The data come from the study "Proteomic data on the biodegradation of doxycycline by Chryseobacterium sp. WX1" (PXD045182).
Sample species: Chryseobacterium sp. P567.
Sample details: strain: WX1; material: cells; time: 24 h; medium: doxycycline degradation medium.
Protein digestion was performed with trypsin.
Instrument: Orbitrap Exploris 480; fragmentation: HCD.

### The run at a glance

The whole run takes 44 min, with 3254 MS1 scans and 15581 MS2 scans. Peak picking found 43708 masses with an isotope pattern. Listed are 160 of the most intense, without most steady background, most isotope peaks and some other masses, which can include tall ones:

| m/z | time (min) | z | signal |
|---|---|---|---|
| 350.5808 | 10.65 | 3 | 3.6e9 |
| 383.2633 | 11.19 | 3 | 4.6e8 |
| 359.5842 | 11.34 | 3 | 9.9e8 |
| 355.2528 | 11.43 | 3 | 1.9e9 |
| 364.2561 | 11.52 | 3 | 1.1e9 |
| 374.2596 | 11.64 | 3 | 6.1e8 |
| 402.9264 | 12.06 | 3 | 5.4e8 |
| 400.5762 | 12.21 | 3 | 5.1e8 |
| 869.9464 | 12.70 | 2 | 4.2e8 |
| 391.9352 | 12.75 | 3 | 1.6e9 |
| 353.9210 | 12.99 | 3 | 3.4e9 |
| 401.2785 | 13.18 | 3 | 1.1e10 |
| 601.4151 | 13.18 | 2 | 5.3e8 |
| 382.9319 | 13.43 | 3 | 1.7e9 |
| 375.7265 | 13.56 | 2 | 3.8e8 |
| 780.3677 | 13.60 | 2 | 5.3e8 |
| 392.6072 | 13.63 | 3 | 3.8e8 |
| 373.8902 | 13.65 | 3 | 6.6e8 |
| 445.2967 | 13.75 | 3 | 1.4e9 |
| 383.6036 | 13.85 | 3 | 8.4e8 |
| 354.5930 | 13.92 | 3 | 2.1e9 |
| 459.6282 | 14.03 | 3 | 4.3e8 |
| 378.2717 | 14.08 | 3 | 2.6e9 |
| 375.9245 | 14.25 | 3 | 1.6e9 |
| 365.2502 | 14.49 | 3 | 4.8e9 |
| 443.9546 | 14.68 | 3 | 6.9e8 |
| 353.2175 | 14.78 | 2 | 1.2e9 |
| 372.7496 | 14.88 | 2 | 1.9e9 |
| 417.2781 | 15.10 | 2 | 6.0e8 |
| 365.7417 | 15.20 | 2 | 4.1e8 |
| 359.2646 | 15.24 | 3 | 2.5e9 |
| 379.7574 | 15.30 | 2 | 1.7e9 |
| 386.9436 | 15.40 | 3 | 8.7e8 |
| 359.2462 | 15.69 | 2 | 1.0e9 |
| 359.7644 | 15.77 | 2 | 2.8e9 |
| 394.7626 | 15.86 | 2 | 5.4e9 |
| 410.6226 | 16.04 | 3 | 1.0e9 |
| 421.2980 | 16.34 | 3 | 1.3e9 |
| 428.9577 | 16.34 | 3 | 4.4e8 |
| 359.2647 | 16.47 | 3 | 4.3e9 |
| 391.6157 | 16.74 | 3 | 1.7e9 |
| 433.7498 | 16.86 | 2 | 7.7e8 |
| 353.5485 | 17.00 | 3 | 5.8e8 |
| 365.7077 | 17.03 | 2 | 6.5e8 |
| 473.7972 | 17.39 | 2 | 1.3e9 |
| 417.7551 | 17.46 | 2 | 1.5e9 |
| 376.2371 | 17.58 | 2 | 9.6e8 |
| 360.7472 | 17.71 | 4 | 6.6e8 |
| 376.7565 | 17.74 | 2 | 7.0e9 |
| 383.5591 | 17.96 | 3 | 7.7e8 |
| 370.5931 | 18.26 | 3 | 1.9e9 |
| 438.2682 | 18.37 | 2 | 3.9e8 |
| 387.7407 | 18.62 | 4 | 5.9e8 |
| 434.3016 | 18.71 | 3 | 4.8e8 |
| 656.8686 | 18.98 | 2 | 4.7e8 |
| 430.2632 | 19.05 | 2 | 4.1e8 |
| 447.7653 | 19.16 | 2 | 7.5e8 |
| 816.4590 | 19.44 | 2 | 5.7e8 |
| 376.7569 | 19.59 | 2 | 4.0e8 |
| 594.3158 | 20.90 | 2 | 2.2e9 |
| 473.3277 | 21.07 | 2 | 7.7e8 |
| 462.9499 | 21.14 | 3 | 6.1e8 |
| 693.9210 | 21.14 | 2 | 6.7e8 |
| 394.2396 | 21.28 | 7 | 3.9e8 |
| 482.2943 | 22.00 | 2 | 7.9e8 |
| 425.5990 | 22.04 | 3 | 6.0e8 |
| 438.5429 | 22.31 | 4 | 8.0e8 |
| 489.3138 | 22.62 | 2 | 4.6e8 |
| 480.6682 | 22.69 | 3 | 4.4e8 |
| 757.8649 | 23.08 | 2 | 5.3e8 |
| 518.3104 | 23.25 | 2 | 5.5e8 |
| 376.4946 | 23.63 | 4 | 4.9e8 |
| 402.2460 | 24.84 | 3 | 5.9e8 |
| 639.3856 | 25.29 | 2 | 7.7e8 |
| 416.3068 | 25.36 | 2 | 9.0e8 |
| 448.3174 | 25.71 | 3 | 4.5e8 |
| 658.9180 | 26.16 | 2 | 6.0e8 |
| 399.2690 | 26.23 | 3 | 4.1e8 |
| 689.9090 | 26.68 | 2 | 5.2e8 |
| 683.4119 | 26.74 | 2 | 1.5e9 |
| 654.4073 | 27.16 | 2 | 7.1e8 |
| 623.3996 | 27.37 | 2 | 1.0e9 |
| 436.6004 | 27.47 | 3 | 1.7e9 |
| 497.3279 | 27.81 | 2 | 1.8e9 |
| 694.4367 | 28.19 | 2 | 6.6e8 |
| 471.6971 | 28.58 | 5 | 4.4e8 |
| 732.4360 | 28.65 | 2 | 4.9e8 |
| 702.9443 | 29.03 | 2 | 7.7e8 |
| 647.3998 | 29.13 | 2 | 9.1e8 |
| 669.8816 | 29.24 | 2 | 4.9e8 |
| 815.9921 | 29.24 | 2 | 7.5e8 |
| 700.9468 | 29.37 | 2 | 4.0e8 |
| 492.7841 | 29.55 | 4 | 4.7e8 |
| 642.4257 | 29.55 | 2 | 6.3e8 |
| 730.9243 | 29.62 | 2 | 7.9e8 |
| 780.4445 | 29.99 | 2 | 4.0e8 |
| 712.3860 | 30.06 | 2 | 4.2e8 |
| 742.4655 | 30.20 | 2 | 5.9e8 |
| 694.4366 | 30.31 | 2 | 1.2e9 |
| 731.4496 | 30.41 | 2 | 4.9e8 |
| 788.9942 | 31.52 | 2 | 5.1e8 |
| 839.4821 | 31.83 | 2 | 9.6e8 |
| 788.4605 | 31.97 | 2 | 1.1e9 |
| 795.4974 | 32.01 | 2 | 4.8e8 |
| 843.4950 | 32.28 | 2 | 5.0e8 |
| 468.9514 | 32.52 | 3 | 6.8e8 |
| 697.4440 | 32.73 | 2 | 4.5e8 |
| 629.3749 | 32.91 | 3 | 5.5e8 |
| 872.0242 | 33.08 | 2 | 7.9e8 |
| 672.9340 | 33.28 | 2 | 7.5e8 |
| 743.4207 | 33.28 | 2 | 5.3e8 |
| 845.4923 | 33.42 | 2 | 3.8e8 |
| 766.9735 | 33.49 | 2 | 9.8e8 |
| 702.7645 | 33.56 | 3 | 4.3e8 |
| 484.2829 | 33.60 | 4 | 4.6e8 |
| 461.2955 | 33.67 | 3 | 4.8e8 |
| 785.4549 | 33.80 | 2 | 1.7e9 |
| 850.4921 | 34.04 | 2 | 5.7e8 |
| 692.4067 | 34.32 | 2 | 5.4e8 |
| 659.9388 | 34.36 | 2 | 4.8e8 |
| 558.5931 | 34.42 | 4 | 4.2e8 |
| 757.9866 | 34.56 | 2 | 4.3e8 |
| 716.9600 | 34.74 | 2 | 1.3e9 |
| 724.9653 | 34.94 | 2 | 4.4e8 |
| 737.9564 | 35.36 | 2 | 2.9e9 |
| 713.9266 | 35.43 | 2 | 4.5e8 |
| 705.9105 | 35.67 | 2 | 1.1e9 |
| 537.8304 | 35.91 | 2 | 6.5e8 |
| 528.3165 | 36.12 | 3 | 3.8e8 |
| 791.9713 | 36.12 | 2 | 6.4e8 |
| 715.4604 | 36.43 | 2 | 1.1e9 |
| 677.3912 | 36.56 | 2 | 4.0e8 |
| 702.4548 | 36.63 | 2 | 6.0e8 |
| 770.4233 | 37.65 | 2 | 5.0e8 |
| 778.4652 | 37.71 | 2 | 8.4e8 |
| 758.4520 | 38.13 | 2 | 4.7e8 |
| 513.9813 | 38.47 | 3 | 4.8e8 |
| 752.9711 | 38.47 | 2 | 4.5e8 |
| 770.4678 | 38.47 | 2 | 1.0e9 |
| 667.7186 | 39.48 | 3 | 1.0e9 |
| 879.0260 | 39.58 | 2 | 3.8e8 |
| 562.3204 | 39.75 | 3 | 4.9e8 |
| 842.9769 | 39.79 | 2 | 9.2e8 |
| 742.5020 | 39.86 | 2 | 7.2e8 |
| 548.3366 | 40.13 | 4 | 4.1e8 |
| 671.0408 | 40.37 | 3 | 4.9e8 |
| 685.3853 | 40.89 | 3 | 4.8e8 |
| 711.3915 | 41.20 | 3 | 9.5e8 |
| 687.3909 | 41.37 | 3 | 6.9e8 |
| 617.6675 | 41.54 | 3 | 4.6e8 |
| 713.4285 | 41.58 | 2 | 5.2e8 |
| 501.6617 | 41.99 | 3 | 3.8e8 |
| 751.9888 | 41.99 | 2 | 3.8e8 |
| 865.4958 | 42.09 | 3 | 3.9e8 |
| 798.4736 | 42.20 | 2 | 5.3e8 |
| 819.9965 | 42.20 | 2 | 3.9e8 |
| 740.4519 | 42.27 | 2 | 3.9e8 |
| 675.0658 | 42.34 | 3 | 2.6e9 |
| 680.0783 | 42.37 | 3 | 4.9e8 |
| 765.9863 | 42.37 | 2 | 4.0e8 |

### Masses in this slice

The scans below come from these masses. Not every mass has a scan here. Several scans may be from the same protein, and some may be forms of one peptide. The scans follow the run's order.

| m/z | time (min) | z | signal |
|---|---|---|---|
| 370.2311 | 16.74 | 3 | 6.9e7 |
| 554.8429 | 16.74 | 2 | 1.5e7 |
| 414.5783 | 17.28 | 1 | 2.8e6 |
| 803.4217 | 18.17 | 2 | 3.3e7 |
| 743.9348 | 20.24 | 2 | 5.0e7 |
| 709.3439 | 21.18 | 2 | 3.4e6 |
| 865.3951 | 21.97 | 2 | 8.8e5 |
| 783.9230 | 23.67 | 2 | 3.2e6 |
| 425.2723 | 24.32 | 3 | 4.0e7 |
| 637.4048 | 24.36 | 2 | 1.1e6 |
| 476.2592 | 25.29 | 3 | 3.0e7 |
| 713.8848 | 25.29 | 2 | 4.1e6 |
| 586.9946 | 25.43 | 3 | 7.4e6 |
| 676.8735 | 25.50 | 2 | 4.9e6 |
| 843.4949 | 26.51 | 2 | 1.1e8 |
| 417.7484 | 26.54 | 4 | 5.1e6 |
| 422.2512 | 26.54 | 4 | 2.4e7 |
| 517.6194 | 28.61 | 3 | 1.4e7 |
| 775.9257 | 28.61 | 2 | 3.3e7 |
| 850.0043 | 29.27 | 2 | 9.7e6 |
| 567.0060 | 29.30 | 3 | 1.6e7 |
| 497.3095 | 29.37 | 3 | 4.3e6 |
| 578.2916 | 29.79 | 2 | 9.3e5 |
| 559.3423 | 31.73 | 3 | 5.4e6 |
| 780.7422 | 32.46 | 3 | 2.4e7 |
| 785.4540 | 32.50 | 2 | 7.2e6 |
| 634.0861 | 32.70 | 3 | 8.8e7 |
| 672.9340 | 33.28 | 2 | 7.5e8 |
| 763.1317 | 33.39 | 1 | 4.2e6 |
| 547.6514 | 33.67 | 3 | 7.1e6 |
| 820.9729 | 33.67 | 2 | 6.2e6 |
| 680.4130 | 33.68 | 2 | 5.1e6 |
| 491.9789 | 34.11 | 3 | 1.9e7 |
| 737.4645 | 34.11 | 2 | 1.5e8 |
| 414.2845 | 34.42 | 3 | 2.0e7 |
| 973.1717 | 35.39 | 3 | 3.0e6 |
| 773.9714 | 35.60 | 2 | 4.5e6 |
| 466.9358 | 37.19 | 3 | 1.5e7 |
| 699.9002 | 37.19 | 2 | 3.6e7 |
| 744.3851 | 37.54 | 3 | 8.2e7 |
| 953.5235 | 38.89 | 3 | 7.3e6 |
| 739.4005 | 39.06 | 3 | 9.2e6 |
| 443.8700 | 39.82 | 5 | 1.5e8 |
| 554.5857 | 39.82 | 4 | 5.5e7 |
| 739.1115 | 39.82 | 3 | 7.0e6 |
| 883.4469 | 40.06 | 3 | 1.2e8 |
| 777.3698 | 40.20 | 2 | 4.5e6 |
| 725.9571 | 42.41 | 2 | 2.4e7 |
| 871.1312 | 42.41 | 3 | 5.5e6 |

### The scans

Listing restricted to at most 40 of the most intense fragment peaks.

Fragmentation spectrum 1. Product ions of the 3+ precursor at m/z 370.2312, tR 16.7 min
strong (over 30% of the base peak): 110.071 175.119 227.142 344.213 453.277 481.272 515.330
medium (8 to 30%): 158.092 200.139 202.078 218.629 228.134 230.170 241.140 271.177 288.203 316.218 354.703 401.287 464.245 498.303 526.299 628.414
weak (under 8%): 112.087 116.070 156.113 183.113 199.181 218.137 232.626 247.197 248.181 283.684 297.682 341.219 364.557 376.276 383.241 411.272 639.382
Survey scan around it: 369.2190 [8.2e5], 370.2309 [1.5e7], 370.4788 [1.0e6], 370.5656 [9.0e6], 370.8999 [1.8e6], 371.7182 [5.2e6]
Match: [TMT6plex]-NHLNIIR 99%
Identified fragments: Imm-H (110.071); Imm-R-NH3 (112.087); y1-NH3 (158.092); y1 (175.119); internal-LN-CO (200.139); internal-LN (228.134); cleaved tag (230.170); b2-NH3²⁺ (232.626); b2²⁺ (241.140); y2-NH3 (271.177); y2 (288.203); b3²⁺ (297.682); a1 (316.218); internal-LNI (341.219); b1 (344.213); b4²⁺ (354.703); precursor-NH3³⁺ (364.557); y6²⁺ (383.241); y3 (401.287); a2 (453.277); b2-NH3 (464.245); b2 (481.272); y4-NH3 (498.303); y4 (515.330); y5 (628.414)

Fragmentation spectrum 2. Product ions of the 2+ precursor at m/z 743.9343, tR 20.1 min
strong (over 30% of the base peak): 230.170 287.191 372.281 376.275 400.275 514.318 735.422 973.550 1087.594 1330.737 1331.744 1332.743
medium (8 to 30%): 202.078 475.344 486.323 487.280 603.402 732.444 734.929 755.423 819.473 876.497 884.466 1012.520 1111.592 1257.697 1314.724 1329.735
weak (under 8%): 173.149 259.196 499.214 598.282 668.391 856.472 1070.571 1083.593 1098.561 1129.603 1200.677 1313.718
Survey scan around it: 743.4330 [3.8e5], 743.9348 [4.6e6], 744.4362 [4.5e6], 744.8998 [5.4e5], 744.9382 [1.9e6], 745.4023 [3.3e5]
Match: [TMT6plex]-GINPGSEQVK[TMT6plex] 99%
Identified fragments: cleaved tag (230.170); a1 (259.196); b1 (287.191); a2 (372.281); y1 (376.275); b2 (400.275); y2 (475.344); a3 (486.323); y7²⁺ (487.280); internal-PGSEQ (499.214); b3 (514.318); internal-PGSEQV (598.282); y3 (603.402); b5 (668.391); y4 (732.444); precursor-H2O²⁺ (734.929); precursor-NH3²⁺ (735.422); b6 (755.423); y5 (819.473); a7 (856.472); y6 (876.497); b7 (884.466); y7 (973.550); b8 (1012.520); y8-NH3 (1070.571); a9 (1083.593); y8 (1087.594); b9 (1111.592); y9 (1200.677)

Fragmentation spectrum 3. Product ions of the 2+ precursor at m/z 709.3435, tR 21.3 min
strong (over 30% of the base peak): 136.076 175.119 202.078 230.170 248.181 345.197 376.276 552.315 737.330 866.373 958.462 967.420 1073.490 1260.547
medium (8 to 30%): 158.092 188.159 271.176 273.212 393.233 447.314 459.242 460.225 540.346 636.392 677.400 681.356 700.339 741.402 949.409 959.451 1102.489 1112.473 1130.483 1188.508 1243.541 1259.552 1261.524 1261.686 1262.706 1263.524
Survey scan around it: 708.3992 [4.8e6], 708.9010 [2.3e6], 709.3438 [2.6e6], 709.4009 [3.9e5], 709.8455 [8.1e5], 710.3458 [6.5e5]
Match: [TMT6plex]-N[Deamidated]DYNETYLR 99%
Identified fragments: Imm-Y (136.076); y1-NH3 (158.092); y1 (175.119); cleaved tag (230.170); y2-NH3 (271.176); b1 (345.197); b2 (460.225); y4 (552.315); y5 (681.356); precursor-H2O²⁺ (700.339); b4 (737.330); b5 (866.373); b6-H2O (949.409); y7 (958.462); b6 (967.420); y8 (1073.490); a7 (1102.489); b7-H2O (1112.473); b7 (1130.483)

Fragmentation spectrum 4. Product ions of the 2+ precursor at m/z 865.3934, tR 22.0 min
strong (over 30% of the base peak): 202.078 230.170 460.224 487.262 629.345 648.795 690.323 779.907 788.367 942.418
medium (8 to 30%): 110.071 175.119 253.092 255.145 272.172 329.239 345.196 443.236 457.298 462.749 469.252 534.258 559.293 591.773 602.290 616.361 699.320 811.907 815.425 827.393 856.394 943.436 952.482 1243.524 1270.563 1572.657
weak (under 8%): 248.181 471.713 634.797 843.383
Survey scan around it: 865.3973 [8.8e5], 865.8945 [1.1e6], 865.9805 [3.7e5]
Match: [TMT6plex]-DDVMHDWN[Deamidated]NTPR 99%
Identified fragments: Imm-H (110.071); y1 (175.119); cleaved tag (230.170); internal-HD (253.092); y2-NH3 (255.145); y2 (272.172); b1 (345.196); b2 (460.224); y4-H2O (469.252); b6²⁺ (471.713); y4 (487.262); b3 (559.293); y5 (602.290); y6 (788.367); b5 (827.393); precursor-H2O²⁺ (856.394); b6 (942.418); b8 (1243.524); y10 (1270.563)

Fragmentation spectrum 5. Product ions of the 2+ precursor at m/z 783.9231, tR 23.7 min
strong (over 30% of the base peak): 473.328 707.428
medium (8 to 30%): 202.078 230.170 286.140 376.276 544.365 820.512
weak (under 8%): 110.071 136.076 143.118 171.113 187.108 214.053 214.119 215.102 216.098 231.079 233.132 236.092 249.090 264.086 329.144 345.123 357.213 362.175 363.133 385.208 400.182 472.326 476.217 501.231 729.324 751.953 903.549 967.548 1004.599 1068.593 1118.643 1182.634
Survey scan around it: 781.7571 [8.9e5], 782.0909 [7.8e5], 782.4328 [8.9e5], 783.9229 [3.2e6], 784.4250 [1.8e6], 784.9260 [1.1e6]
Match: VADVNTM[Oxidation]IYAPK[TMT6plex] 99%
Identified fragments: Imm-Y (136.076); a2 (143.118); b2 (171.113); internal-DV-CO (187.108); internal-VN (214.119); internal-DV (215.102); internal-NT (216.098); cleaved tag (230.170); internal-TM[Oxidation]-H2O (231.079); internal-TM[Oxidation] (249.090); b3 (286.140); internal-DVN (329.144); internal-NTM[Oxidation]-H2O (345.123); a4 (357.213); internal-TM[Oxidation]I (362.175); internal-NTM[Oxidation] (363.133); y1 (376.276); b4 (385.208); internal-ADVN (400.182); y2 (473.328); internal-NTM[Oxidation]I (476.217); y3 (544.365); y4 (707.428); b7-H2O (729.324); y5 (820.512); y6-CH4SO (903.549); y6 (967.548); y7-CH4SO (1004.599); y7 (1068.593); y8-CH4SO (1118.643); y8 (1182.634)

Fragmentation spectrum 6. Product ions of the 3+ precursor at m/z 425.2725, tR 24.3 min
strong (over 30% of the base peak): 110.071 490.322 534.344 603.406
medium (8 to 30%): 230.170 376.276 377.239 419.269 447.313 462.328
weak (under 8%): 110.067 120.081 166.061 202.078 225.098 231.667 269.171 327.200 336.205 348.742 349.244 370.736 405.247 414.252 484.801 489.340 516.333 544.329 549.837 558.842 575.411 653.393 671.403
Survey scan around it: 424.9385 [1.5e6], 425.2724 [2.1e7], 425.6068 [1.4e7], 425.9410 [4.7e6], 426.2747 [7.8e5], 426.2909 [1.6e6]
Match: [TMT6plex]-FIIHSAK[TMT6plex] 99%
Identified fragments: Imm-H (110.071); Imm-F (120.081); internal-HS (225.098); cleaved tag (230.170); y4-H2O²⁺ (327.200); y4²⁺ (336.205); a1 (349.244); b4²⁺ (370.736); y1 (376.276); b1 (377.239); b5-H2O²⁺ (405.247); b5²⁺ (414.252); precursor-H2O³⁺ (419.269); y2 (447.313); a2 (462.328); b2 (490.322); y3-H2O (516.333); y3 (534.344); a3 (575.411); b3 (603.406); y4-H2O (653.393); y4 (671.403)

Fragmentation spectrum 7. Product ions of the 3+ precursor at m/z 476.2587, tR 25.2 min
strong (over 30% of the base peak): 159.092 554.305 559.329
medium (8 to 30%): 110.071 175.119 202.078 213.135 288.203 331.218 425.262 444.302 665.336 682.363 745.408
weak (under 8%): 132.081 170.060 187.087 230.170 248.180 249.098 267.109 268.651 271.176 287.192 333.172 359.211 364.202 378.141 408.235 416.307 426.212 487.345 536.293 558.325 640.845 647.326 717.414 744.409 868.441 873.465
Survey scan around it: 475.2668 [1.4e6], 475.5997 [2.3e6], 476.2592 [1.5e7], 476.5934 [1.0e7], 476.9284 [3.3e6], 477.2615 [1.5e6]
Match: [TMT6plex]-TLDWQEHIR 99%
Identified fragments: Imm-H (110.071); Imm-W (159.092); y1 (175.119); y3²⁺ (213.135); cleaved tag (230.170); internal-EH-H2O (249.098); internal-EH (267.109); y4-H2O²⁺ (268.651); y2-NH3 (271.176); y2 (288.203); b1 (331.218); y5-NH3²⁺ (333.172); y3-NH3 (408.235); a2 (416.307); y3 (425.262); y6-NH3²⁺ (426.212); b2 (444.302); y4-H2O (536.293); y4 (554.305); b3 (559.329); y5-NH3 (665.336); y5 (682.363); a4 (717.414); b4 (745.408); y6 (868.441); b5 (873.465)

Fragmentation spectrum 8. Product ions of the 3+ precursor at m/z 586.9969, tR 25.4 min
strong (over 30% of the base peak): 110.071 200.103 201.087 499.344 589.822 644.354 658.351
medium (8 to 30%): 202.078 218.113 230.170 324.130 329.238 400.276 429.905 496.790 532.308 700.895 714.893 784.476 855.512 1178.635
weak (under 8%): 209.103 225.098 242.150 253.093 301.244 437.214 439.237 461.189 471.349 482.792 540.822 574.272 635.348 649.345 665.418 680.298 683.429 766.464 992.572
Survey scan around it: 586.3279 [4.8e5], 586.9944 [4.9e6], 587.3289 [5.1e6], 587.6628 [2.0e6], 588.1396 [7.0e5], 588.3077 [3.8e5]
Match: [TMT6plex]-VAVPSTAHADHLIQA 99%
Identified fragments: Imm-H (110.071); y2-H2O (200.103); y2-NH3 (201.087); internal-AH (209.103); y2 (218.113); internal-DH-CO (225.098); cleaved tag (230.170); internal-IQ (242.150); internal-DH (253.093); a1 (301.244); internal-HAD (324.130); b1 (329.238); b2 (400.276); internal-ADHL (437.214); internal-HADH (461.189); a3 (471.349); b8²⁺ (496.790); b3 (499.344); b9²⁺ (532.308); b10²⁺ (589.822); b11-H2O²⁺ (649.345); b11²⁺ (658.351); b5-H2O (665.418); b5 (683.429); b12²⁺ (714.893); b6-H2O (766.464); b6 (784.476); b7 (855.512); b8 (992.572); b10 (1178.635)

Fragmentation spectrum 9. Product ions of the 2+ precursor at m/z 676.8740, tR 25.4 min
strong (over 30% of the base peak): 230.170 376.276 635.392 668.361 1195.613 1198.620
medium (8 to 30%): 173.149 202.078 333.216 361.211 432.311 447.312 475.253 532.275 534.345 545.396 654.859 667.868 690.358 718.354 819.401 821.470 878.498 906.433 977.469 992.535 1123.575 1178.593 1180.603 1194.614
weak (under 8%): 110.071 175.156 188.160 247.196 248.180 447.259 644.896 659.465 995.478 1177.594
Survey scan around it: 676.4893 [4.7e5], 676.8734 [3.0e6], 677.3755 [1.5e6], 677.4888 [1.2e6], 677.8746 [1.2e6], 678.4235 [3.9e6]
Match: [TMT6plex]-MNGWTSAK[TMT6plex] 99%
Identified fragments: cleaved tag (230.170); a1 (333.216); b1 (361.211); y1 (376.276); a2 (447.259); y2 (447.312); b2 (475.253); b3 (532.275); y3 (534.345); y4 (635.392); precursor-H2O²⁺ (667.868); precursor-NH3²⁺ (668.361); a4 (690.358); b4 (718.354); b5 (819.401); y5 (821.470); y6 (878.498); b6 (906.433); b7 (977.469); y7 (992.535)

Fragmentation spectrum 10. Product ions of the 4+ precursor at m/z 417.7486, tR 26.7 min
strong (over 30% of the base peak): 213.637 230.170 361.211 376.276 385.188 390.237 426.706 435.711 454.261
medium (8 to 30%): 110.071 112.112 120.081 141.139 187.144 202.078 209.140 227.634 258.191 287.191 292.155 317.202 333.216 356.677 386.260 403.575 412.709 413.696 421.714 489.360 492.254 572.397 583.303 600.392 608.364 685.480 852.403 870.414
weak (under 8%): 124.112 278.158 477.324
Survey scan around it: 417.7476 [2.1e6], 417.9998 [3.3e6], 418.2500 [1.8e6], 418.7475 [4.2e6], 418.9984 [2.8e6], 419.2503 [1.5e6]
Match: [TMT6plex]-SHEEGTLIT[Dehydrated]LK[TMT6plex] 90%
Identified fragments: Imm-H (110.071); b2²⁺ (227.634); cleaved tag (230.170); b3²⁺ (292.155); b1 (317.202); b4²⁺ (356.677); y1 (376.276); b5²⁺ (385.188); b6-H2O²⁺ (426.706); b6²⁺ (435.711); b2 (454.261); y2 (489.360); b7²⁺ (492.254); y3 (572.397); b3 (583.303); y4 (685.480); b6-H2O (852.403); b6 (870.414)

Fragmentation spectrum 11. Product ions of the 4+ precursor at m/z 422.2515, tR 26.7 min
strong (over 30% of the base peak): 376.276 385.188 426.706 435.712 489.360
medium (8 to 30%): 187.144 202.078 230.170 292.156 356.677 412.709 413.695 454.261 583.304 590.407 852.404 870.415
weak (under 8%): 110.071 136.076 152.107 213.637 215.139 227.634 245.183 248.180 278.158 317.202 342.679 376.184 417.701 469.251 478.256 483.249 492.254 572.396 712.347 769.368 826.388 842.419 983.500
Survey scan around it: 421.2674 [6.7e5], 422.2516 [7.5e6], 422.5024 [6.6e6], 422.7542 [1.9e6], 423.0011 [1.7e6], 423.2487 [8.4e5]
Compared with scan 10, this peptide measures about 18.01 Da heavier. Recurring here: that scan's b3²⁺, b4²⁺, b5²⁺, b6, b6²⁺, b7²⁺, y1 and y2. Shifted by that mass: scan 10's y3 to 590.407.
Match: [TMT6plex]-SHEEGTLITLK[TMT6plex] 99%
Identified fragments: Imm-H (110.071); internal-TL-CO (187.144); internal-TL (215.139); b2²⁺ (227.634); cleaved tag (230.170); y2²⁺ (245.183); b3²⁺ (292.156); b1 (317.202); b4²⁺ (356.677); b5-H2O²⁺ (376.184); y1 (376.276); b5²⁺ (385.188); b6-H2O²⁺ (426.706); b6²⁺ (435.712); b2 (454.261); b7-H2O²⁺ (483.249); y2 (489.360); b7²⁺ (492.254); y3-H2O (572.396); b3 (583.304); y3 (590.407); b4 (712.347); b5 (769.368); a6 (842.419); b6-H2O (852.404); b6 (870.415); b7 (983.500)

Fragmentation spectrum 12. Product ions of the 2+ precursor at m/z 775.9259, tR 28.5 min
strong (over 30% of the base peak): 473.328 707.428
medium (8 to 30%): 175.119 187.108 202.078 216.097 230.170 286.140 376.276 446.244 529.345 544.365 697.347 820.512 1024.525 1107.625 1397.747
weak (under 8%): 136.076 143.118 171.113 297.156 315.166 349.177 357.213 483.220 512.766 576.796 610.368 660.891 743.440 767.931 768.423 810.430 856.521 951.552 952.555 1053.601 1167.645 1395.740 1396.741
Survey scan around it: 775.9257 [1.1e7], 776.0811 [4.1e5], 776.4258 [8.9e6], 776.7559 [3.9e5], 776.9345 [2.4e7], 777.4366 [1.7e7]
Compared with scan 5, the neutral mass is about 15.99 Da lighter. The peaks in common include scan 5's b2, b3, y1, y2, y3, y4 and y5. Shifted by that mass: that scan's y6 to 951.552.
Match: VADVNTMIYAPK[TMT6plex] 99%
Identified fragments: Imm-Y (136.076); a2 (143.118); b2 (171.113); internal-NT (216.097); cleaved tag (230.170); b3 (286.140); internal-VNT-H2O (297.156); internal-VNT (315.166); y1 (376.276); y2 (473.328); y3 (544.365); y4 (707.428); y5 (820.512); y6 (951.552)

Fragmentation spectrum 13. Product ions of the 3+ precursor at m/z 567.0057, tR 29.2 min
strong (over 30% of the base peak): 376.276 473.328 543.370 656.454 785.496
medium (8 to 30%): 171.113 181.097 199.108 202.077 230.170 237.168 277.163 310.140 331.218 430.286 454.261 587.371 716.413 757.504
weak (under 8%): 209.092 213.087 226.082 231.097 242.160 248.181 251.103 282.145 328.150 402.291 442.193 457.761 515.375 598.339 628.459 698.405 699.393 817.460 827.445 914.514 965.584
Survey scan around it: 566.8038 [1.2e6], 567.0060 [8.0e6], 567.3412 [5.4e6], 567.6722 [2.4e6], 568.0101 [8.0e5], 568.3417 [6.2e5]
Match: [TMT6plex]-TVLIEPTENPK[TMT6plex] 99%
Identified fragments: internal-PT-CO (171.113); internal-PT-H2O (181.097); internal-PT (199.108); internal-TE-H2O (213.087); cleaved tag (230.170); internal-TE (231.097); y2²⁺ (237.168); internal-EPT-H2O (310.140); internal-EPT (328.150); b1 (331.218); y1 (376.276); a2 (402.291); b2 (430.286); internal-PTEN (442.193); y6²⁺ (457.761); y2 (473.328); a3 (515.375); b3 (543.370); y3 (587.371); a4 (628.459); b4 (656.454); y4-H2O (698.405); y4-NH3 (699.393); y4 (716.413); a5 (757.504); b5 (785.496); y5 (817.460); y6 (914.514); b7-H2O (965.584)

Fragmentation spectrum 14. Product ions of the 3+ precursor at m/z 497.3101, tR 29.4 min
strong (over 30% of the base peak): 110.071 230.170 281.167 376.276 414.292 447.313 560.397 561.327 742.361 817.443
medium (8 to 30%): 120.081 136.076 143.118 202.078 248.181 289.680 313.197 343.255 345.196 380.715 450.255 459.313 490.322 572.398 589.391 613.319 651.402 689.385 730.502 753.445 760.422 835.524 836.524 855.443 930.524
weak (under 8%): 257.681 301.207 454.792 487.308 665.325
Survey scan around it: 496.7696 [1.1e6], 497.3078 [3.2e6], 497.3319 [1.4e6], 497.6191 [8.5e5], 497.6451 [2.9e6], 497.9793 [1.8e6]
Match: [TMT6plex]-ALM[Oxidation]QAGIIAK[TMT6plex] 99%
Identified fragments: cleaved tag (230.170); b1 (301.207); y1 (376.276); b2 (414.292); y2 (447.313); y3 (560.397); b3 (561.327); b4 (689.385); y5 (730.502); b6-CH4SO (753.445); b5 (760.422); b6 (817.443); b7 (930.524)

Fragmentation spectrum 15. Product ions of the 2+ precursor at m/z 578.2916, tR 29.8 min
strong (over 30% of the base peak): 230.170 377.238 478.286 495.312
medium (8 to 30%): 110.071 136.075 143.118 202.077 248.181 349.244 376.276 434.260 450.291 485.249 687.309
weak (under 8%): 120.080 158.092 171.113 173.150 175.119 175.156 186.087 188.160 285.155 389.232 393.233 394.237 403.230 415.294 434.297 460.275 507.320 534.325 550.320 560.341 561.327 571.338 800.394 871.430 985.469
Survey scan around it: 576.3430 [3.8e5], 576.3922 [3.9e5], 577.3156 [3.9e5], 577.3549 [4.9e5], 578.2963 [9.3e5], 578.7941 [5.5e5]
Match: AVNALSDYFR 85%
Identified fragments: Imm-F (120.080); Imm-Y (136.075); a2 (143.118); y1-NH3 (158.092); b2 (171.113); y1 (175.119); b3 (285.155); y3 (485.249); y5 (687.309); y6 (800.394); y7 (871.430); y8 (985.469)

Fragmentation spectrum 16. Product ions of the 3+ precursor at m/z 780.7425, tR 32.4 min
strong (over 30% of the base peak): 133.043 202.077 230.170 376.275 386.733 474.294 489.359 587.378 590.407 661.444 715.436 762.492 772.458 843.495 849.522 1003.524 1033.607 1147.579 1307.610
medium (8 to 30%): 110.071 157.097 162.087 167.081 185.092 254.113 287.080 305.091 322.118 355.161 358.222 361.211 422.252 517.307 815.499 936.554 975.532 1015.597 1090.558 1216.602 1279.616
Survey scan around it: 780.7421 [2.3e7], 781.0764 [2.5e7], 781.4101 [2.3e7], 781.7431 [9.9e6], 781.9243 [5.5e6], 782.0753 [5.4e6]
Match: [TMT6plex]-MLLQGAC[Carbamidomethyl]SGC[Carbamidomethyl]PSSTATLK[TMT6plex] 99%
Identified fragments: Imm-C(cam) (133.043); internal-PS-CO (157.097); internal-PS-H2O (167.081); internal-PS (185.092); cleaved tag (230.170); internal-C[Carbamidomethyl]SG-H2O (287.080); internal-C[Carbamidomethyl]SG (305.091); b1 (361.211); y1 (376.275); b2 (474.294); y2 (489.359); y8²⁺ (517.307); b3 (587.378); y3 (590.407); y4 (661.444); b4 (715.436); y5 (762.492); b5 (772.458); a6 (815.499); b6 (843.495); y6 (849.522); y7 (936.554); a7 (975.532); b7 (1003.524); y8-H2O (1015.597); y8 (1033.607); b8 (1090.558); b9 (1147.579); a10 (1279.616); b10 (1307.610)

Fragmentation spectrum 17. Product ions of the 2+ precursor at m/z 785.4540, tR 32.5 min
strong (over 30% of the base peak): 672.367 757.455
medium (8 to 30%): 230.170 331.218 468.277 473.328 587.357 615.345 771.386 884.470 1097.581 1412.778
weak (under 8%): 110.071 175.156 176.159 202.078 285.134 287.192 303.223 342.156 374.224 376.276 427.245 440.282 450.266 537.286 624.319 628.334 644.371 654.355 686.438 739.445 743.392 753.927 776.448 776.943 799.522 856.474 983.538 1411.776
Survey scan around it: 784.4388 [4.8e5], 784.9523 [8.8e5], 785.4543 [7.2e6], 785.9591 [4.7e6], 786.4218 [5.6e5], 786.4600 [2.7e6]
Match: [TMT6plex]-GSYSFLVNPK[TMT6plex] 99%
Identified fragments: cleaved tag (230.170); b1 (287.192); b2 (374.224); y1 (376.276); y2 (473.328); b3 (537.286); b4 (624.319); y4 (686.438); a5 (743.392); b5 (771.386); precursor-H2O²⁺ (776.448); precursor-NH3²⁺ (776.943); y5 (799.522); a6 (856.474); b6 (884.470); b7 (983.538); b8 (1097.581)

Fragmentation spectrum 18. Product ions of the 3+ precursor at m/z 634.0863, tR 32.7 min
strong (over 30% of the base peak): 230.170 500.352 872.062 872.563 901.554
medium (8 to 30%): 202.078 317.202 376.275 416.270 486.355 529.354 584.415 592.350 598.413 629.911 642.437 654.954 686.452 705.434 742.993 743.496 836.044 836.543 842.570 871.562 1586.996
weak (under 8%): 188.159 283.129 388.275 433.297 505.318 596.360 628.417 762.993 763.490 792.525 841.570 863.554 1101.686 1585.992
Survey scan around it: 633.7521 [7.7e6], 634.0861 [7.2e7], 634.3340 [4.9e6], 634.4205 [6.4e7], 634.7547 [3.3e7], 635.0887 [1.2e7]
Match: [TMT6plex]-SVIIK[TMT6plex]PVISEK[TMT6plex] 99%
Identified fragments: cleaved tag (230.170); b1 (317.202); y1 (376.275); a2 (388.275); b2 (416.270); b5²⁺ (500.352); y2 (505.318); b3 (529.354); y3 (592.350); b7²⁺ (598.413); precursor-NH3³⁺ (628.417); y7²⁺ (629.911); b4 (642.437); b8²⁺ (654.954); y8²⁺ (686.452); y4 (705.434); y9²⁺ (742.993); y9²⁺ 13C (743.496); b10²⁺ (762.993); b10²⁺ 13C (763.490); y10²⁺ (792.525); y6 (901.554)

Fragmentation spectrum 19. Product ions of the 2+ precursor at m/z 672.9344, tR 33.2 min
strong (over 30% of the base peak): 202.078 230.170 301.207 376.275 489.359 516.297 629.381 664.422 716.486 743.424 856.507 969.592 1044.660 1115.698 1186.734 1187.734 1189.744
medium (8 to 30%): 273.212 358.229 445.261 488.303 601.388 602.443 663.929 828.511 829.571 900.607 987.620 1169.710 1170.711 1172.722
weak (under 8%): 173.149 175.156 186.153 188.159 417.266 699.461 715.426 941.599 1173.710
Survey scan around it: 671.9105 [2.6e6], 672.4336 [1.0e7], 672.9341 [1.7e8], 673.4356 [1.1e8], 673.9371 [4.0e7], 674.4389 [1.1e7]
Match: [TMT6plex]-AGSALNLIK[TMT6plex] 99%
Identified fragments: cleaved tag (230.170); a1 (273.212); b1 (301.207); b2 (358.229); y1 (376.275); a3 (417.266); b3 (445.261); a4 (488.303); y2 (489.359); b4 (516.297); a5 (601.388); y3 (602.443); b5 (629.381); precursor-H2O²⁺ (663.929); precursor-NH3²⁺ (664.422); y4-NH3 (699.461); a6 (715.426); y4 (716.486); b6 (743.424); a7 (828.511); y5 (829.571); b7 (856.507); y6 (900.607); a8 (941.599); b8 (969.592); y8 (1044.660)

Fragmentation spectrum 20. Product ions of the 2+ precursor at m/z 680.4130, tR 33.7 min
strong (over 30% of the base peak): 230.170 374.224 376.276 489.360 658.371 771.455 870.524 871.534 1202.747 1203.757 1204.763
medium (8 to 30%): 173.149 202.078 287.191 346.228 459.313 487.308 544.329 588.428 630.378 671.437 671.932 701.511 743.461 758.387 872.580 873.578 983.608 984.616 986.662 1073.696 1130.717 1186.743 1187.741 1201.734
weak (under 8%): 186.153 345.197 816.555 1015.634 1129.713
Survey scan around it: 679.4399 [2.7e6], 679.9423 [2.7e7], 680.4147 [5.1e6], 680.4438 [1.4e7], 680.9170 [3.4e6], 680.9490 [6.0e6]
Match: [TMT6plex]-N[Deamidated]GIENILK[TMT6plex] 95%
Identified fragments: cleaved tag (230.170); b1 (345.197); a2 (374.224); y1 (376.276); a3 (487.308); y2 (489.360); b5 (758.387); y7 (1015.634)

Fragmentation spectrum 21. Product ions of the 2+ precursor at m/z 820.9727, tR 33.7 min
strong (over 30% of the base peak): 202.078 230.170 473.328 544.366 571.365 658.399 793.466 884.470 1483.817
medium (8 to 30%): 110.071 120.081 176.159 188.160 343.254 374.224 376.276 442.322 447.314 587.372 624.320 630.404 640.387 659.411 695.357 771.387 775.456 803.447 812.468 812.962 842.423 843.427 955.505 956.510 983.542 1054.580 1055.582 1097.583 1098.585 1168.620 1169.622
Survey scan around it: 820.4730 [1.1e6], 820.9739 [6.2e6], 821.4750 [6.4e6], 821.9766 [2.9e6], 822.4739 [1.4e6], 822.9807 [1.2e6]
Against scan 17, the neutral mass is about 71.04 Da heavier. The peaks in common include scan 17's b2, b4, b5, b6, b7 and b8. Shifted by that mass: scan 17's y1 to 447.314 (y2 here), y2 to 544.366 (y3 here).
Match: [TMT6plex]-GSYSFLVNPK[TMT6plex]A 99%
Identified fragments: Imm-F (120.081); cleaved tag (230.170); b2 (374.224); y2 (447.314); y3 (544.366); b4 (624.320); b5 (771.387); precursor-NH3²⁺ (812.468); b6 (884.470); b7 (983.542); b8 (1097.583); b8 13C (1098.585)

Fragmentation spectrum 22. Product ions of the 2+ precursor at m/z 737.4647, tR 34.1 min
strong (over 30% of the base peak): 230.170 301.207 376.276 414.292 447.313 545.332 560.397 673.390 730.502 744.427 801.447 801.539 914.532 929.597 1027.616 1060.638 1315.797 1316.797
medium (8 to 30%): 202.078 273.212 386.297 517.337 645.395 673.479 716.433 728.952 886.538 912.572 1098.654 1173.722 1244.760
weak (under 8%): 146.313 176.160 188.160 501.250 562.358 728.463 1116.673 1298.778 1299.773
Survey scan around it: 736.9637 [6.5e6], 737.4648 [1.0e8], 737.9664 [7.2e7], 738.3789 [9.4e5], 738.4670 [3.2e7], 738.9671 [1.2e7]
Compared with scan 14, this peptide measures about 15.99 Da lighter. The peaks in common include scan 14's b1, b2, y1, y2, y3 and y5. Moved by the same mass: scan 14's b3 to 545.332, b4 to 673.390, b5 to 744.427, b6 to 801.447, b7 to 914.532.
Match: [TMT6plex]-ALMQAGIIAK[TMT6plex] 99%
Identified fragments: cleaved tag (230.170); a1 (273.212); b1 (301.207); y1 (376.276); a2 (386.297); b2 (414.292); y2 (447.313); a3 (517.337); b3 (545.332); y3 (560.397); a4 (645.395); b4 (673.390); y4 (673.479); a5 (716.433); precursor-H2O²⁺ (728.463); precursor-NH3²⁺ (728.952); y5 (730.502); b5 (744.427); b6 (801.447); y6 (801.539); a7 (886.538); y7-NH3 (912.572); b7 (914.532); y7 (929.597); b8 (1027.616); y8 (1060.638); b9 (1098.654); y9 (1173.722)

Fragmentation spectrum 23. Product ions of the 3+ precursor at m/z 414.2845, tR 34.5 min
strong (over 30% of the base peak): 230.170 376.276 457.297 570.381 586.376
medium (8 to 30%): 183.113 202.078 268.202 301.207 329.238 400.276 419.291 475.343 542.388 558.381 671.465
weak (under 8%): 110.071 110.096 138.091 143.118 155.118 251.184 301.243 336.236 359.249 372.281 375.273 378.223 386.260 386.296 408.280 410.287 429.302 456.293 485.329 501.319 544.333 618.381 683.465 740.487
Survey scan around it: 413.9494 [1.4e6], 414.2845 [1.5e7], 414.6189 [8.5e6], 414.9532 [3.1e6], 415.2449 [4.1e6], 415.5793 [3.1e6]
Match: [TMT6plex]-VAGILT[Dehydrated]VK[TMT6plex] 90%
Identified fragments: internal-T[Dehydrated]V-CO (155.118); internal-T[Dehydrated]V (183.113); cleaved tag (230.170); a1 (301.243); b1 (329.238); y4²⁺ (336.236); y1-NH3 (359.249); a2 (372.281); y1 (376.276); b2 (400.276); precursor-H2O³⁺ (408.280); a3 (429.302); b3 (457.297); y2 (475.343); a4 (542.388); y3 (558.381); b4 (570.381); y4 (671.465); b5 (683.465)

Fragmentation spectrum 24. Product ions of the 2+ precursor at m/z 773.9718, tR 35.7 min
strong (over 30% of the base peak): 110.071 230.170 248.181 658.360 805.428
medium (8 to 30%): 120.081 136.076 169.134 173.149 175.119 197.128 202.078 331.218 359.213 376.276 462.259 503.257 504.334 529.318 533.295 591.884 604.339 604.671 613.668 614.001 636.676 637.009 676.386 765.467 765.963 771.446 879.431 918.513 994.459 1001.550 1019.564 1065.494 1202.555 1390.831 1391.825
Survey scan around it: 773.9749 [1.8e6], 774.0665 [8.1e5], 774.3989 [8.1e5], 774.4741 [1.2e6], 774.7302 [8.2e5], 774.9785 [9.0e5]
Match: [TMT6plex]-TMALNGLIQK[TMT6plex] 70%
Identified fragments: cleaved tag (230.170); b1 (331.218); y1 (376.276); b2 (462.259); y2 (504.334); b3 (533.295); precursor-NH3²⁺ (765.467); precursor-NH3²⁺ 13C (765.963)

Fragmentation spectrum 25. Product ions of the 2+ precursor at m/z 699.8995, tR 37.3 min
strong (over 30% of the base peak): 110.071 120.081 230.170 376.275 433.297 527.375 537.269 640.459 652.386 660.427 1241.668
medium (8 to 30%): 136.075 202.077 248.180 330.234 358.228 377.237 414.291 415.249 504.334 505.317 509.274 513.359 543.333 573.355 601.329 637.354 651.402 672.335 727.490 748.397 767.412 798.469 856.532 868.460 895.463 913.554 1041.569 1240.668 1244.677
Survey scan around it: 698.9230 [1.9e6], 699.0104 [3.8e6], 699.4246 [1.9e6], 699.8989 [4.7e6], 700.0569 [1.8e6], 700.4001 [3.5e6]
Match: [TMT6plex]-QGWFFAGK[TMT6plex] 99%
Identified fragments: Imm-F (120.081); cleaved tag (230.170); a1 (330.234); b1 (358.228); y1 (376.275); b2 (415.249); y2 (433.297); y3 (504.334); b3 (601.329); y4 (651.402); b4 (748.397); y5 (798.469); b5 (895.463); y7 (1041.569)

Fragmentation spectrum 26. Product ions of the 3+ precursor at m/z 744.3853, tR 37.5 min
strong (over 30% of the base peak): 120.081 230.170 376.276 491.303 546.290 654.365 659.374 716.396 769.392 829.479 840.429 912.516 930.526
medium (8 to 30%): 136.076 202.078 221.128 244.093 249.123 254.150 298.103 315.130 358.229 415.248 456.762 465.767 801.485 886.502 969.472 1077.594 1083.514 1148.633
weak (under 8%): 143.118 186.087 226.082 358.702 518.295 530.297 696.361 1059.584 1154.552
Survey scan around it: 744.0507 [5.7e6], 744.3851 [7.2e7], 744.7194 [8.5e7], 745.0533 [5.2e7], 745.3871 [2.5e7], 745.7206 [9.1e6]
Match: [TMT6plex]-QGMLGITFANEADYDK[TMT6plex] 99%
Identified fragments: Imm-F (120.081); Imm-Y (136.076); internal-AN (186.087); internal-TF-CO (221.128); internal-NE-H2O (226.082); cleaved tag (230.170); internal-NE (244.093); internal-TF (249.123); internal-ANE (315.130); b1 (358.229); y1 (376.276); b2 (415.248); y2 (491.303); a3 (518.295); b3 (546.290); y3 (654.365); b4 (659.374); b5 (716.396); y4 (769.392); a6 (801.485); b6 (829.479); y5 (840.429); b7-H2O (912.516); b7 (930.526); y6 (969.472); b8-H2O (1059.584); b8 (1077.594); y7 (1083.514); b9 (1148.633); y8 (1154.552)

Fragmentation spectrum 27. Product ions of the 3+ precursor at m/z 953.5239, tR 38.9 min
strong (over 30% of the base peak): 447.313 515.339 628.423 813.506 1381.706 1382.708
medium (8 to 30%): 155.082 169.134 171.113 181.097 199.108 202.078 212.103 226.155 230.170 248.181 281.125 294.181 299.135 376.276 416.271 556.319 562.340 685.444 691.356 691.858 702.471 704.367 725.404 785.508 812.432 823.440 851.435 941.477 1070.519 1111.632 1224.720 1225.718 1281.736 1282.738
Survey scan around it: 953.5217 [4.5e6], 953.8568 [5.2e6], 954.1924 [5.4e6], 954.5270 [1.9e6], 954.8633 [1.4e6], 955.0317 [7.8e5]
Match: [TMT6plex]-SVVLGQPNSLGPVPTLEESYDAK[TMT6plex] 99%
Identified fragments: internal-GP (155.082); internal-LG (171.113); internal-PT-H2O (181.097); internal-PT (199.108); internal-PN (212.103); cleaved tag (230.170); internal-PNS-H2O (281.125); internal-PVP (294.181); internal-PNS (299.135); y1 (376.276); b2 (416.271); y2 (447.313); b3 (515.339); y3 (562.340); b4 (628.423); b5 (685.444); y10²⁺ (691.356); y4 (725.404); a6 (785.508); y5 (812.432); b6 (813.506); y6 (941.477); y7 (1070.519); b9 (1111.632); b10 (1224.720); b10 13C (1225.718); b11 (1281.736); b11 13C (1282.738); y10 (1381.706); y10 13C (1382.708)

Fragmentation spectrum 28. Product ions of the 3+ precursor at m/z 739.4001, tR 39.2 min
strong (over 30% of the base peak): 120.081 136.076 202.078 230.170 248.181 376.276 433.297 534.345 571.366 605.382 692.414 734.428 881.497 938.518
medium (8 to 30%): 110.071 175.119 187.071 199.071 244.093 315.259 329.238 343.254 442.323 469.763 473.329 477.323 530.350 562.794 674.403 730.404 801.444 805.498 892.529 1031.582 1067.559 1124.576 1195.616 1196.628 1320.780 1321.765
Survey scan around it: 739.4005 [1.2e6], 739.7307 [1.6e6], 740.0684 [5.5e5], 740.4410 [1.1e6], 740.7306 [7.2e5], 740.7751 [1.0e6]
Match: [TMT6plex]-IVEYFGEGAESLSATGK[TMT6plex] 99%
Identified fragments: Imm-F (120.081); Imm-Y (136.076); internal-GE (187.071); cleaved tag (230.170); internal-GEG (244.093); a1 (315.259); b1 (343.254); y1 (376.276); y2 (433.297); b2 (442.323); y3 (534.345); b3 (571.366); y4 (605.382); y5-H2O (674.403); y5 (692.414); b4 (734.428); y6 (805.498); b5 (881.497); y7 (892.529); b6 (938.518); b7 (1067.559); b8 (1124.576); b9 (1195.616); b9 13C (1196.628)

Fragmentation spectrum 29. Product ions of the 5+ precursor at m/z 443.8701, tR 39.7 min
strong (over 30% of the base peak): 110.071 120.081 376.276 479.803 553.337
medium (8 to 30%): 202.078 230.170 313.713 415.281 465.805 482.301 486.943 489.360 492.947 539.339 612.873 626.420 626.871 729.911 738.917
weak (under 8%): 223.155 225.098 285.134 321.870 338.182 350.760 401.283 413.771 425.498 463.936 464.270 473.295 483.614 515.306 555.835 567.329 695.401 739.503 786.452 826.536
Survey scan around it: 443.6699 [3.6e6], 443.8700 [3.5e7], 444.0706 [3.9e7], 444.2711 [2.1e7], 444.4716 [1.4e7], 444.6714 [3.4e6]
Match: [TMT6plex]-K[TMT6plex]LEEFFHSLHIK[TMT6plex] 99%
Identified fragments: Imm-H (110.071); Imm-F (120.081); internal-HS (225.098); cleaved tag (230.170); internal-FH (285.134); y3²⁺ (313.713); y6³⁺ (321.870); internal-HSL (338.182); b2²⁺ (350.760); y1 (376.276); y5²⁺ (413.771); b3²⁺ (415.281); b7³⁺ (463.936); b7³⁺ 13C (464.270); y6-H2O²⁺ (473.295); b4²⁺ (479.803); y6²⁺ (482.301); y2 (489.360); b8³⁺ (492.947); b5²⁺ (553.337); y7²⁺ (555.835); y3 (626.420); b6²⁺ (626.871); b7²⁺ (695.401); b8-H2O²⁺ (729.911); b8²⁺ (738.917); y4 (739.503); b9-H2O²⁺ (786.452); y5 (826.536)

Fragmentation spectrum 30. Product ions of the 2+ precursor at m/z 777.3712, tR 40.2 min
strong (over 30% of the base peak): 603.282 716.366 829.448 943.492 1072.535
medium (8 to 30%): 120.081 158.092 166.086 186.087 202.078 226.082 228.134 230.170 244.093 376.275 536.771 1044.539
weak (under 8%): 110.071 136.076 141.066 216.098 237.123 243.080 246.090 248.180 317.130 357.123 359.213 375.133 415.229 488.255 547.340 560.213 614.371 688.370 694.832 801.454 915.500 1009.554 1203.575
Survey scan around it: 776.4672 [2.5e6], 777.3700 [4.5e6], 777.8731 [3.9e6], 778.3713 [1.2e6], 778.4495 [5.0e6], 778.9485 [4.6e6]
Match: [TMT6plex]-EEDIINEMNAF 99%
Identified fragments: Imm-F (120.081); internal-NA-CO (158.092); y1 (166.086); internal-NA (186.087); internal-NE-CO (216.098); internal-NE-H2O (226.082); internal-IN (228.134); cleaved tag (230.170); y2 (237.123); internal-NE (244.093); internal-MN (246.090); internal-MNA (317.130); internal-NEM-H2O (357.123); b1 (359.213); internal-NEM (375.133); b2 (488.255); b3 (603.282); a4 (688.370); b4 (716.366); a5 (801.454); b5 (829.448); a6 (915.500); b6 (943.492); a7 (1044.539); b7 (1072.535); b8 (1203.575)

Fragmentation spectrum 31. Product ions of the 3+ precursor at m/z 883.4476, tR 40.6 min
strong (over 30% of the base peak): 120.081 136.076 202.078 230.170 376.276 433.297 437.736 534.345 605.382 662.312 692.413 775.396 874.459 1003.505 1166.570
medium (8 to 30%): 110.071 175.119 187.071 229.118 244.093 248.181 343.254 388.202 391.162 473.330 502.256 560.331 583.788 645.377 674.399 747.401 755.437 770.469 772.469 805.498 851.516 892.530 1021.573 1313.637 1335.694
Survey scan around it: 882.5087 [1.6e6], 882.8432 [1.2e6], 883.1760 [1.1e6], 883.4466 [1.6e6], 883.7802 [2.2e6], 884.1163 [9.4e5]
Compared with scan 28, this peptide measures about 432.14 Da heavier. Recurring here: that scan's y1, y2, y3, y4, y5, y6 and y7. Shifted by that mass: scan 28's b1 to 775.396 (b6 here), b2 to 874.459 (b7 here), b3 to 1003.505 (b8 here), b4 to 1166.570 (b9 here), b5 to 1313.637 (b10 here).
Match: [TMT6plex]-GGTGC[Carbamidomethyl]IVEYFGEGAESLSATGK[TMT6plex] 99%
Identified fragments: Imm-F (120.081); Imm-Y (136.076); internal-GE (187.071); internal-VE (229.118); cleaved tag (230.170); internal-GEG (244.093); y1 (376.276); internal-FGEG (391.162); y2 (433.297); y3 (534.345); y4 (605.382); b5 (662.312); y5-H2O (674.399); y5 (692.413); a6 (747.401); b6 (775.396); y6 (805.498); b7 (874.459); y7 (892.530); b8 (1003.505); y8 (1021.573); b9 (1166.570); b10 (1313.637); y12 (1335.694)

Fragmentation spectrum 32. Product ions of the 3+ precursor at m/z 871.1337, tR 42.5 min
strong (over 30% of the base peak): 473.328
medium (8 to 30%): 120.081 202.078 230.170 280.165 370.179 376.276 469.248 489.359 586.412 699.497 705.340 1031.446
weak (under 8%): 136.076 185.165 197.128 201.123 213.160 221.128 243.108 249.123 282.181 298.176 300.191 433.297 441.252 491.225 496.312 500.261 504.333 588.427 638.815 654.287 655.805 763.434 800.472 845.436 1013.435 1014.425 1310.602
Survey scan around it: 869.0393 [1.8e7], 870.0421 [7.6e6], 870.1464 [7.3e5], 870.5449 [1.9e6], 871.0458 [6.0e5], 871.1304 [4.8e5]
Match: [TMT6plex]-VAMQDATAQMALLQFMQAGK[TMT6plex] 90%
Identified fragments: Imm-F (120.081); cleaved tag (230.170); y1 (376.276); y2 (433.297); y3 (504.333); y5 (763.434); b6 (845.436)

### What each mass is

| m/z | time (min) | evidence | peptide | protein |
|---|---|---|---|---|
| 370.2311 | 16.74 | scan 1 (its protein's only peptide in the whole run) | [TMT6plex]-NHLNIIR | a variant or close relative of Acyl-CoA reductase (A0A411DTC6) (rests on one peptide) |
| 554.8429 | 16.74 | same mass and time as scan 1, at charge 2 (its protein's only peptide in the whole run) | [TMT6plex]-NHLNIIR | a variant or close relative of Acyl-CoA reductase (A0A411DTC6) (rests on one peptide) |
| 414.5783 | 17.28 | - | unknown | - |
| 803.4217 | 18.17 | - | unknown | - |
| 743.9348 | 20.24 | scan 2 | [TMT6plex]-GINPGSEQVK[TMT6plex] | Aconitate hydratase A (A0A0N0ZYA3) |
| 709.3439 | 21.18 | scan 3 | [TMT6plex]-N[Deamidated]DYNETYLR | gldJ |
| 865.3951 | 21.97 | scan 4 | [TMT6plex]-DDVMHDWN[Deamidated]NTPR | gldJ |
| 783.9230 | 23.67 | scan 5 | VADVNTM[Oxidation]IYAPK[TMT6plex] | rplW |
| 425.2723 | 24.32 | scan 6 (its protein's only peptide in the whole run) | [TMT6plex]-FIIHSAK[TMT6plex] | DNA mismatch repair protein MutS (A0A411DIY9) (rests on one peptide) |
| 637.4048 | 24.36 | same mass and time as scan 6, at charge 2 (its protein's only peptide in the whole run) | [TMT6plex]-FIIHSAK[TMT6plex] | DNA mismatch repair protein MutS (A0A411DIY9) (rests on one peptide) |
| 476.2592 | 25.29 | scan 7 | [TMT6plex]-TLDWQEHIR | DNA topoisomerase (ATP-hydrolyzing) (A0A1Z3W1A5) |
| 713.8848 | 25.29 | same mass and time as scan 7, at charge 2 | [TMT6plex]-TLDWQEHIR | DNA topoisomerase (ATP-hydrolyzing) (A0A1Z3W1A5) |
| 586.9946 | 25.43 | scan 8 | [TMT6plex]-VAVPSTAHADHLIQA | Aconitate hydratase A (A0A0N0ZYA3) |
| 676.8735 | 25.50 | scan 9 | [TMT6plex]-MNGWTSAK[TMT6plex] | Aconitate hydratase A (A0A0N0ZYA3) |
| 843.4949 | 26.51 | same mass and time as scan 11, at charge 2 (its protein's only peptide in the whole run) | [TMT6plex]-SHEEGTLITLK[TMT6plex] | Type VI secretion system needle protein Hcp (A0A411DN77) (rests on one peptide) |
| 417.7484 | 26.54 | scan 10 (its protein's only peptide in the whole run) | [TMT6plex]-SHEEGTLIT[Dehydrated]LK[TMT6plex] | Type VI secretion system needle protein Hcp (A0A411DN77) (rests on one peptide) |
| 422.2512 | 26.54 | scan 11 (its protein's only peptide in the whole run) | [TMT6plex]-SHEEGTLITLK[TMT6plex] | Type VI secretion system needle protein Hcp (A0A411DN77) (rests on one peptide) |
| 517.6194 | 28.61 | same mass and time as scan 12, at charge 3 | VADVNTMIYAPK[TMT6plex] | rplW |
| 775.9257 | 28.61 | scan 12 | VADVNTMIYAPK[TMT6plex] | rplW |
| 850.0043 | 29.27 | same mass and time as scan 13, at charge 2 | [TMT6plex]-TVLIEPTENPK[TMT6plex] | NifU family protein (A0A411DK67) |
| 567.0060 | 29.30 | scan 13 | [TMT6plex]-TVLIEPTENPK[TMT6plex] | NifU family protein (A0A411DK67) |
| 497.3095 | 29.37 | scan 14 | [TMT6plex]-ALM[Oxidation]QAGIIAK[TMT6plex] | gldJ |
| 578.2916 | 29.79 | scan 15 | AVNALSDYFR | DNA topoisomerase (ATP-hydrolyzing) (A0A1Z3W1A5) |
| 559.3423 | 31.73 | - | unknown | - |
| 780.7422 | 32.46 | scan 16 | [TMT6plex]-MLLQGAC[Carbamidomethyl]SGC[Carbamidomethyl]PSSTATLK[TMT6plex] | NifU family protein (A0A411DK67) |
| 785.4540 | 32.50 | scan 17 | [TMT6plex]-GSYSFLVNPK[TMT6plex] | rplW |
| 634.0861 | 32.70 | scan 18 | [TMT6plex]-SVIIK[TMT6plex]PVISEK[TMT6plex] | rplW |
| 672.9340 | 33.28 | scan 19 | [TMT6plex]-AGSALNLIK[TMT6plex] | Aconitate hydratase A (A0A0N0ZYA3) |
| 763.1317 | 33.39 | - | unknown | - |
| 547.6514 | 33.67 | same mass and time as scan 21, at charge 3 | [TMT6plex]-GSYSFLVNPK[TMT6plex]A | rplW |
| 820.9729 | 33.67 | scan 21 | [TMT6plex]-GSYSFLVNPK[TMT6plex]A | rplW |
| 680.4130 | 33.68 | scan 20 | [TMT6plex]-N[Deamidated]GIENILK[TMT6plex] | NifU family protein (A0A411DK67) |
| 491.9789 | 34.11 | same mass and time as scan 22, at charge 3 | [TMT6plex]-ALMQAGIIAK[TMT6plex] | gldJ |
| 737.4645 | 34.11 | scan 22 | [TMT6plex]-ALMQAGIIAK[TMT6plex] | gldJ |
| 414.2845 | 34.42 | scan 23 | [TMT6plex]-VAGILT[Dehydrated]VK[TMT6plex] | Aconitate hydratase A (A0A0N0ZYA3) |
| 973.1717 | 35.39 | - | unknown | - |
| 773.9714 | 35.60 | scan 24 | [TMT6plex]-TMALNGLIQK[TMT6plex] (uncertain) | Iron-containing alcohol dehydrogenase (A0A411DM07), if the peptide is right |
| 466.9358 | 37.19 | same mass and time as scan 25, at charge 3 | [TMT6plex]-QGWFFAGK[TMT6plex] | gldJ |
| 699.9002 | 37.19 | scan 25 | [TMT6plex]-QGWFFAGK[TMT6plex] | gldJ |
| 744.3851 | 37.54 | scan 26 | [TMT6plex]-QGMLGITFANEADYDK[TMT6plex] | Aconitate hydratase A (A0A0N0ZYA3) |
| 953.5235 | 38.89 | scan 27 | [TMT6plex]-SVVLGQPNSLGPVPTLEESYDAK[TMT6plex] | a variant or close relative of arginine deiminase (A0A0N0ZUU9) |
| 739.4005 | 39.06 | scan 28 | [TMT6plex]-IVEYFGEGAESLSATGK[TMT6plex] | Aconitate hydratase A (A0A0N0ZYA3) |
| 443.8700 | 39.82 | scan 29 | [TMT6plex]-K[TMT6plex]LEEFFHSLHIK[TMT6plex] | Iron-containing alcohol dehydrogenase (A0A411DM07) |
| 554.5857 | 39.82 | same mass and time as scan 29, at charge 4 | [TMT6plex]-K[TMT6plex]LEEFFHSLHIK[TMT6plex] | Iron-containing alcohol dehydrogenase (A0A411DM07) |
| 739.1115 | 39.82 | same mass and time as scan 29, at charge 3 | [TMT6plex]-K[TMT6plex]LEEFFHSLHIK[TMT6plex] | Iron-containing alcohol dehydrogenase (A0A411DM07) |
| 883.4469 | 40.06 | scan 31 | [TMT6plex]-GGTGC[Carbamidomethyl]IVEYFGEGAESLSATGK[TMT6plex] | Aconitate hydratase A (A0A0N0ZYA3) |
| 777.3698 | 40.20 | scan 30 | [TMT6plex]-EEDIINEMNAF | arginine deiminase (A0A0N0ZUU9) |
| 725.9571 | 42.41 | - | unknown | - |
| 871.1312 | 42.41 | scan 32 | [TMT6plex]-VAMQDATAQMALLQFMQAGK[TMT6plex] | Aconitate hydratase A (A0A0N0ZYA3) |

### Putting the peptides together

- Scans 2, 8, 9, 19, 23, 26, 28, 31 and 32: 9 peptides of Aconitate hydratase A (AOB46_09485, A0A0N0ZYA3, Chryseobacterium indologenes). These scans cover residues 64-83, 86-100, 206-213, 219-248, 389-398, 677-692 and 743-751 of its 756 residues.
- Scans 3, 4, 14, 22 and 25: 4 peptides of Gliding motility lipoprotein GldJ (gldJ, A0A411DIU1, Chryseobacterium indologenes). These scans cover residues 47-54, 79-90, 148-156 and 188-197 of its 533 residues.
- Scans 5, 12, 17, 18 and 21: 4 peptides of Large ribosomal subunit protein uL23 (rplW, A0A411DNH2, Chryseobacterium indologenes). These scans cover residues 2-12, 21-31 and 48-59 of its 96 residues.
- Scans 7 and 15: 2 peptides of DNA topoisomerase (ATP-hydrolyzing) (EG352_04955, A0A1Z3W1A5, Chryseobacterium indologenes). These scans cover residues 16-24 and 121-130 of its 628 residues.
- Scans 13, 16 and 20: 3 peptides of NifU family protein (EU348_05985, A0A411DK67, Chryseobacterium indologenes). These scans cover residues 3-13 and 252-277 of its 292 residues.
- Scans 27 and 30: 2 peptides of arginine deiminase (AOB46_15270, A0A0N0ZUU9, Chryseobacterium indologenes) or of its close relatives.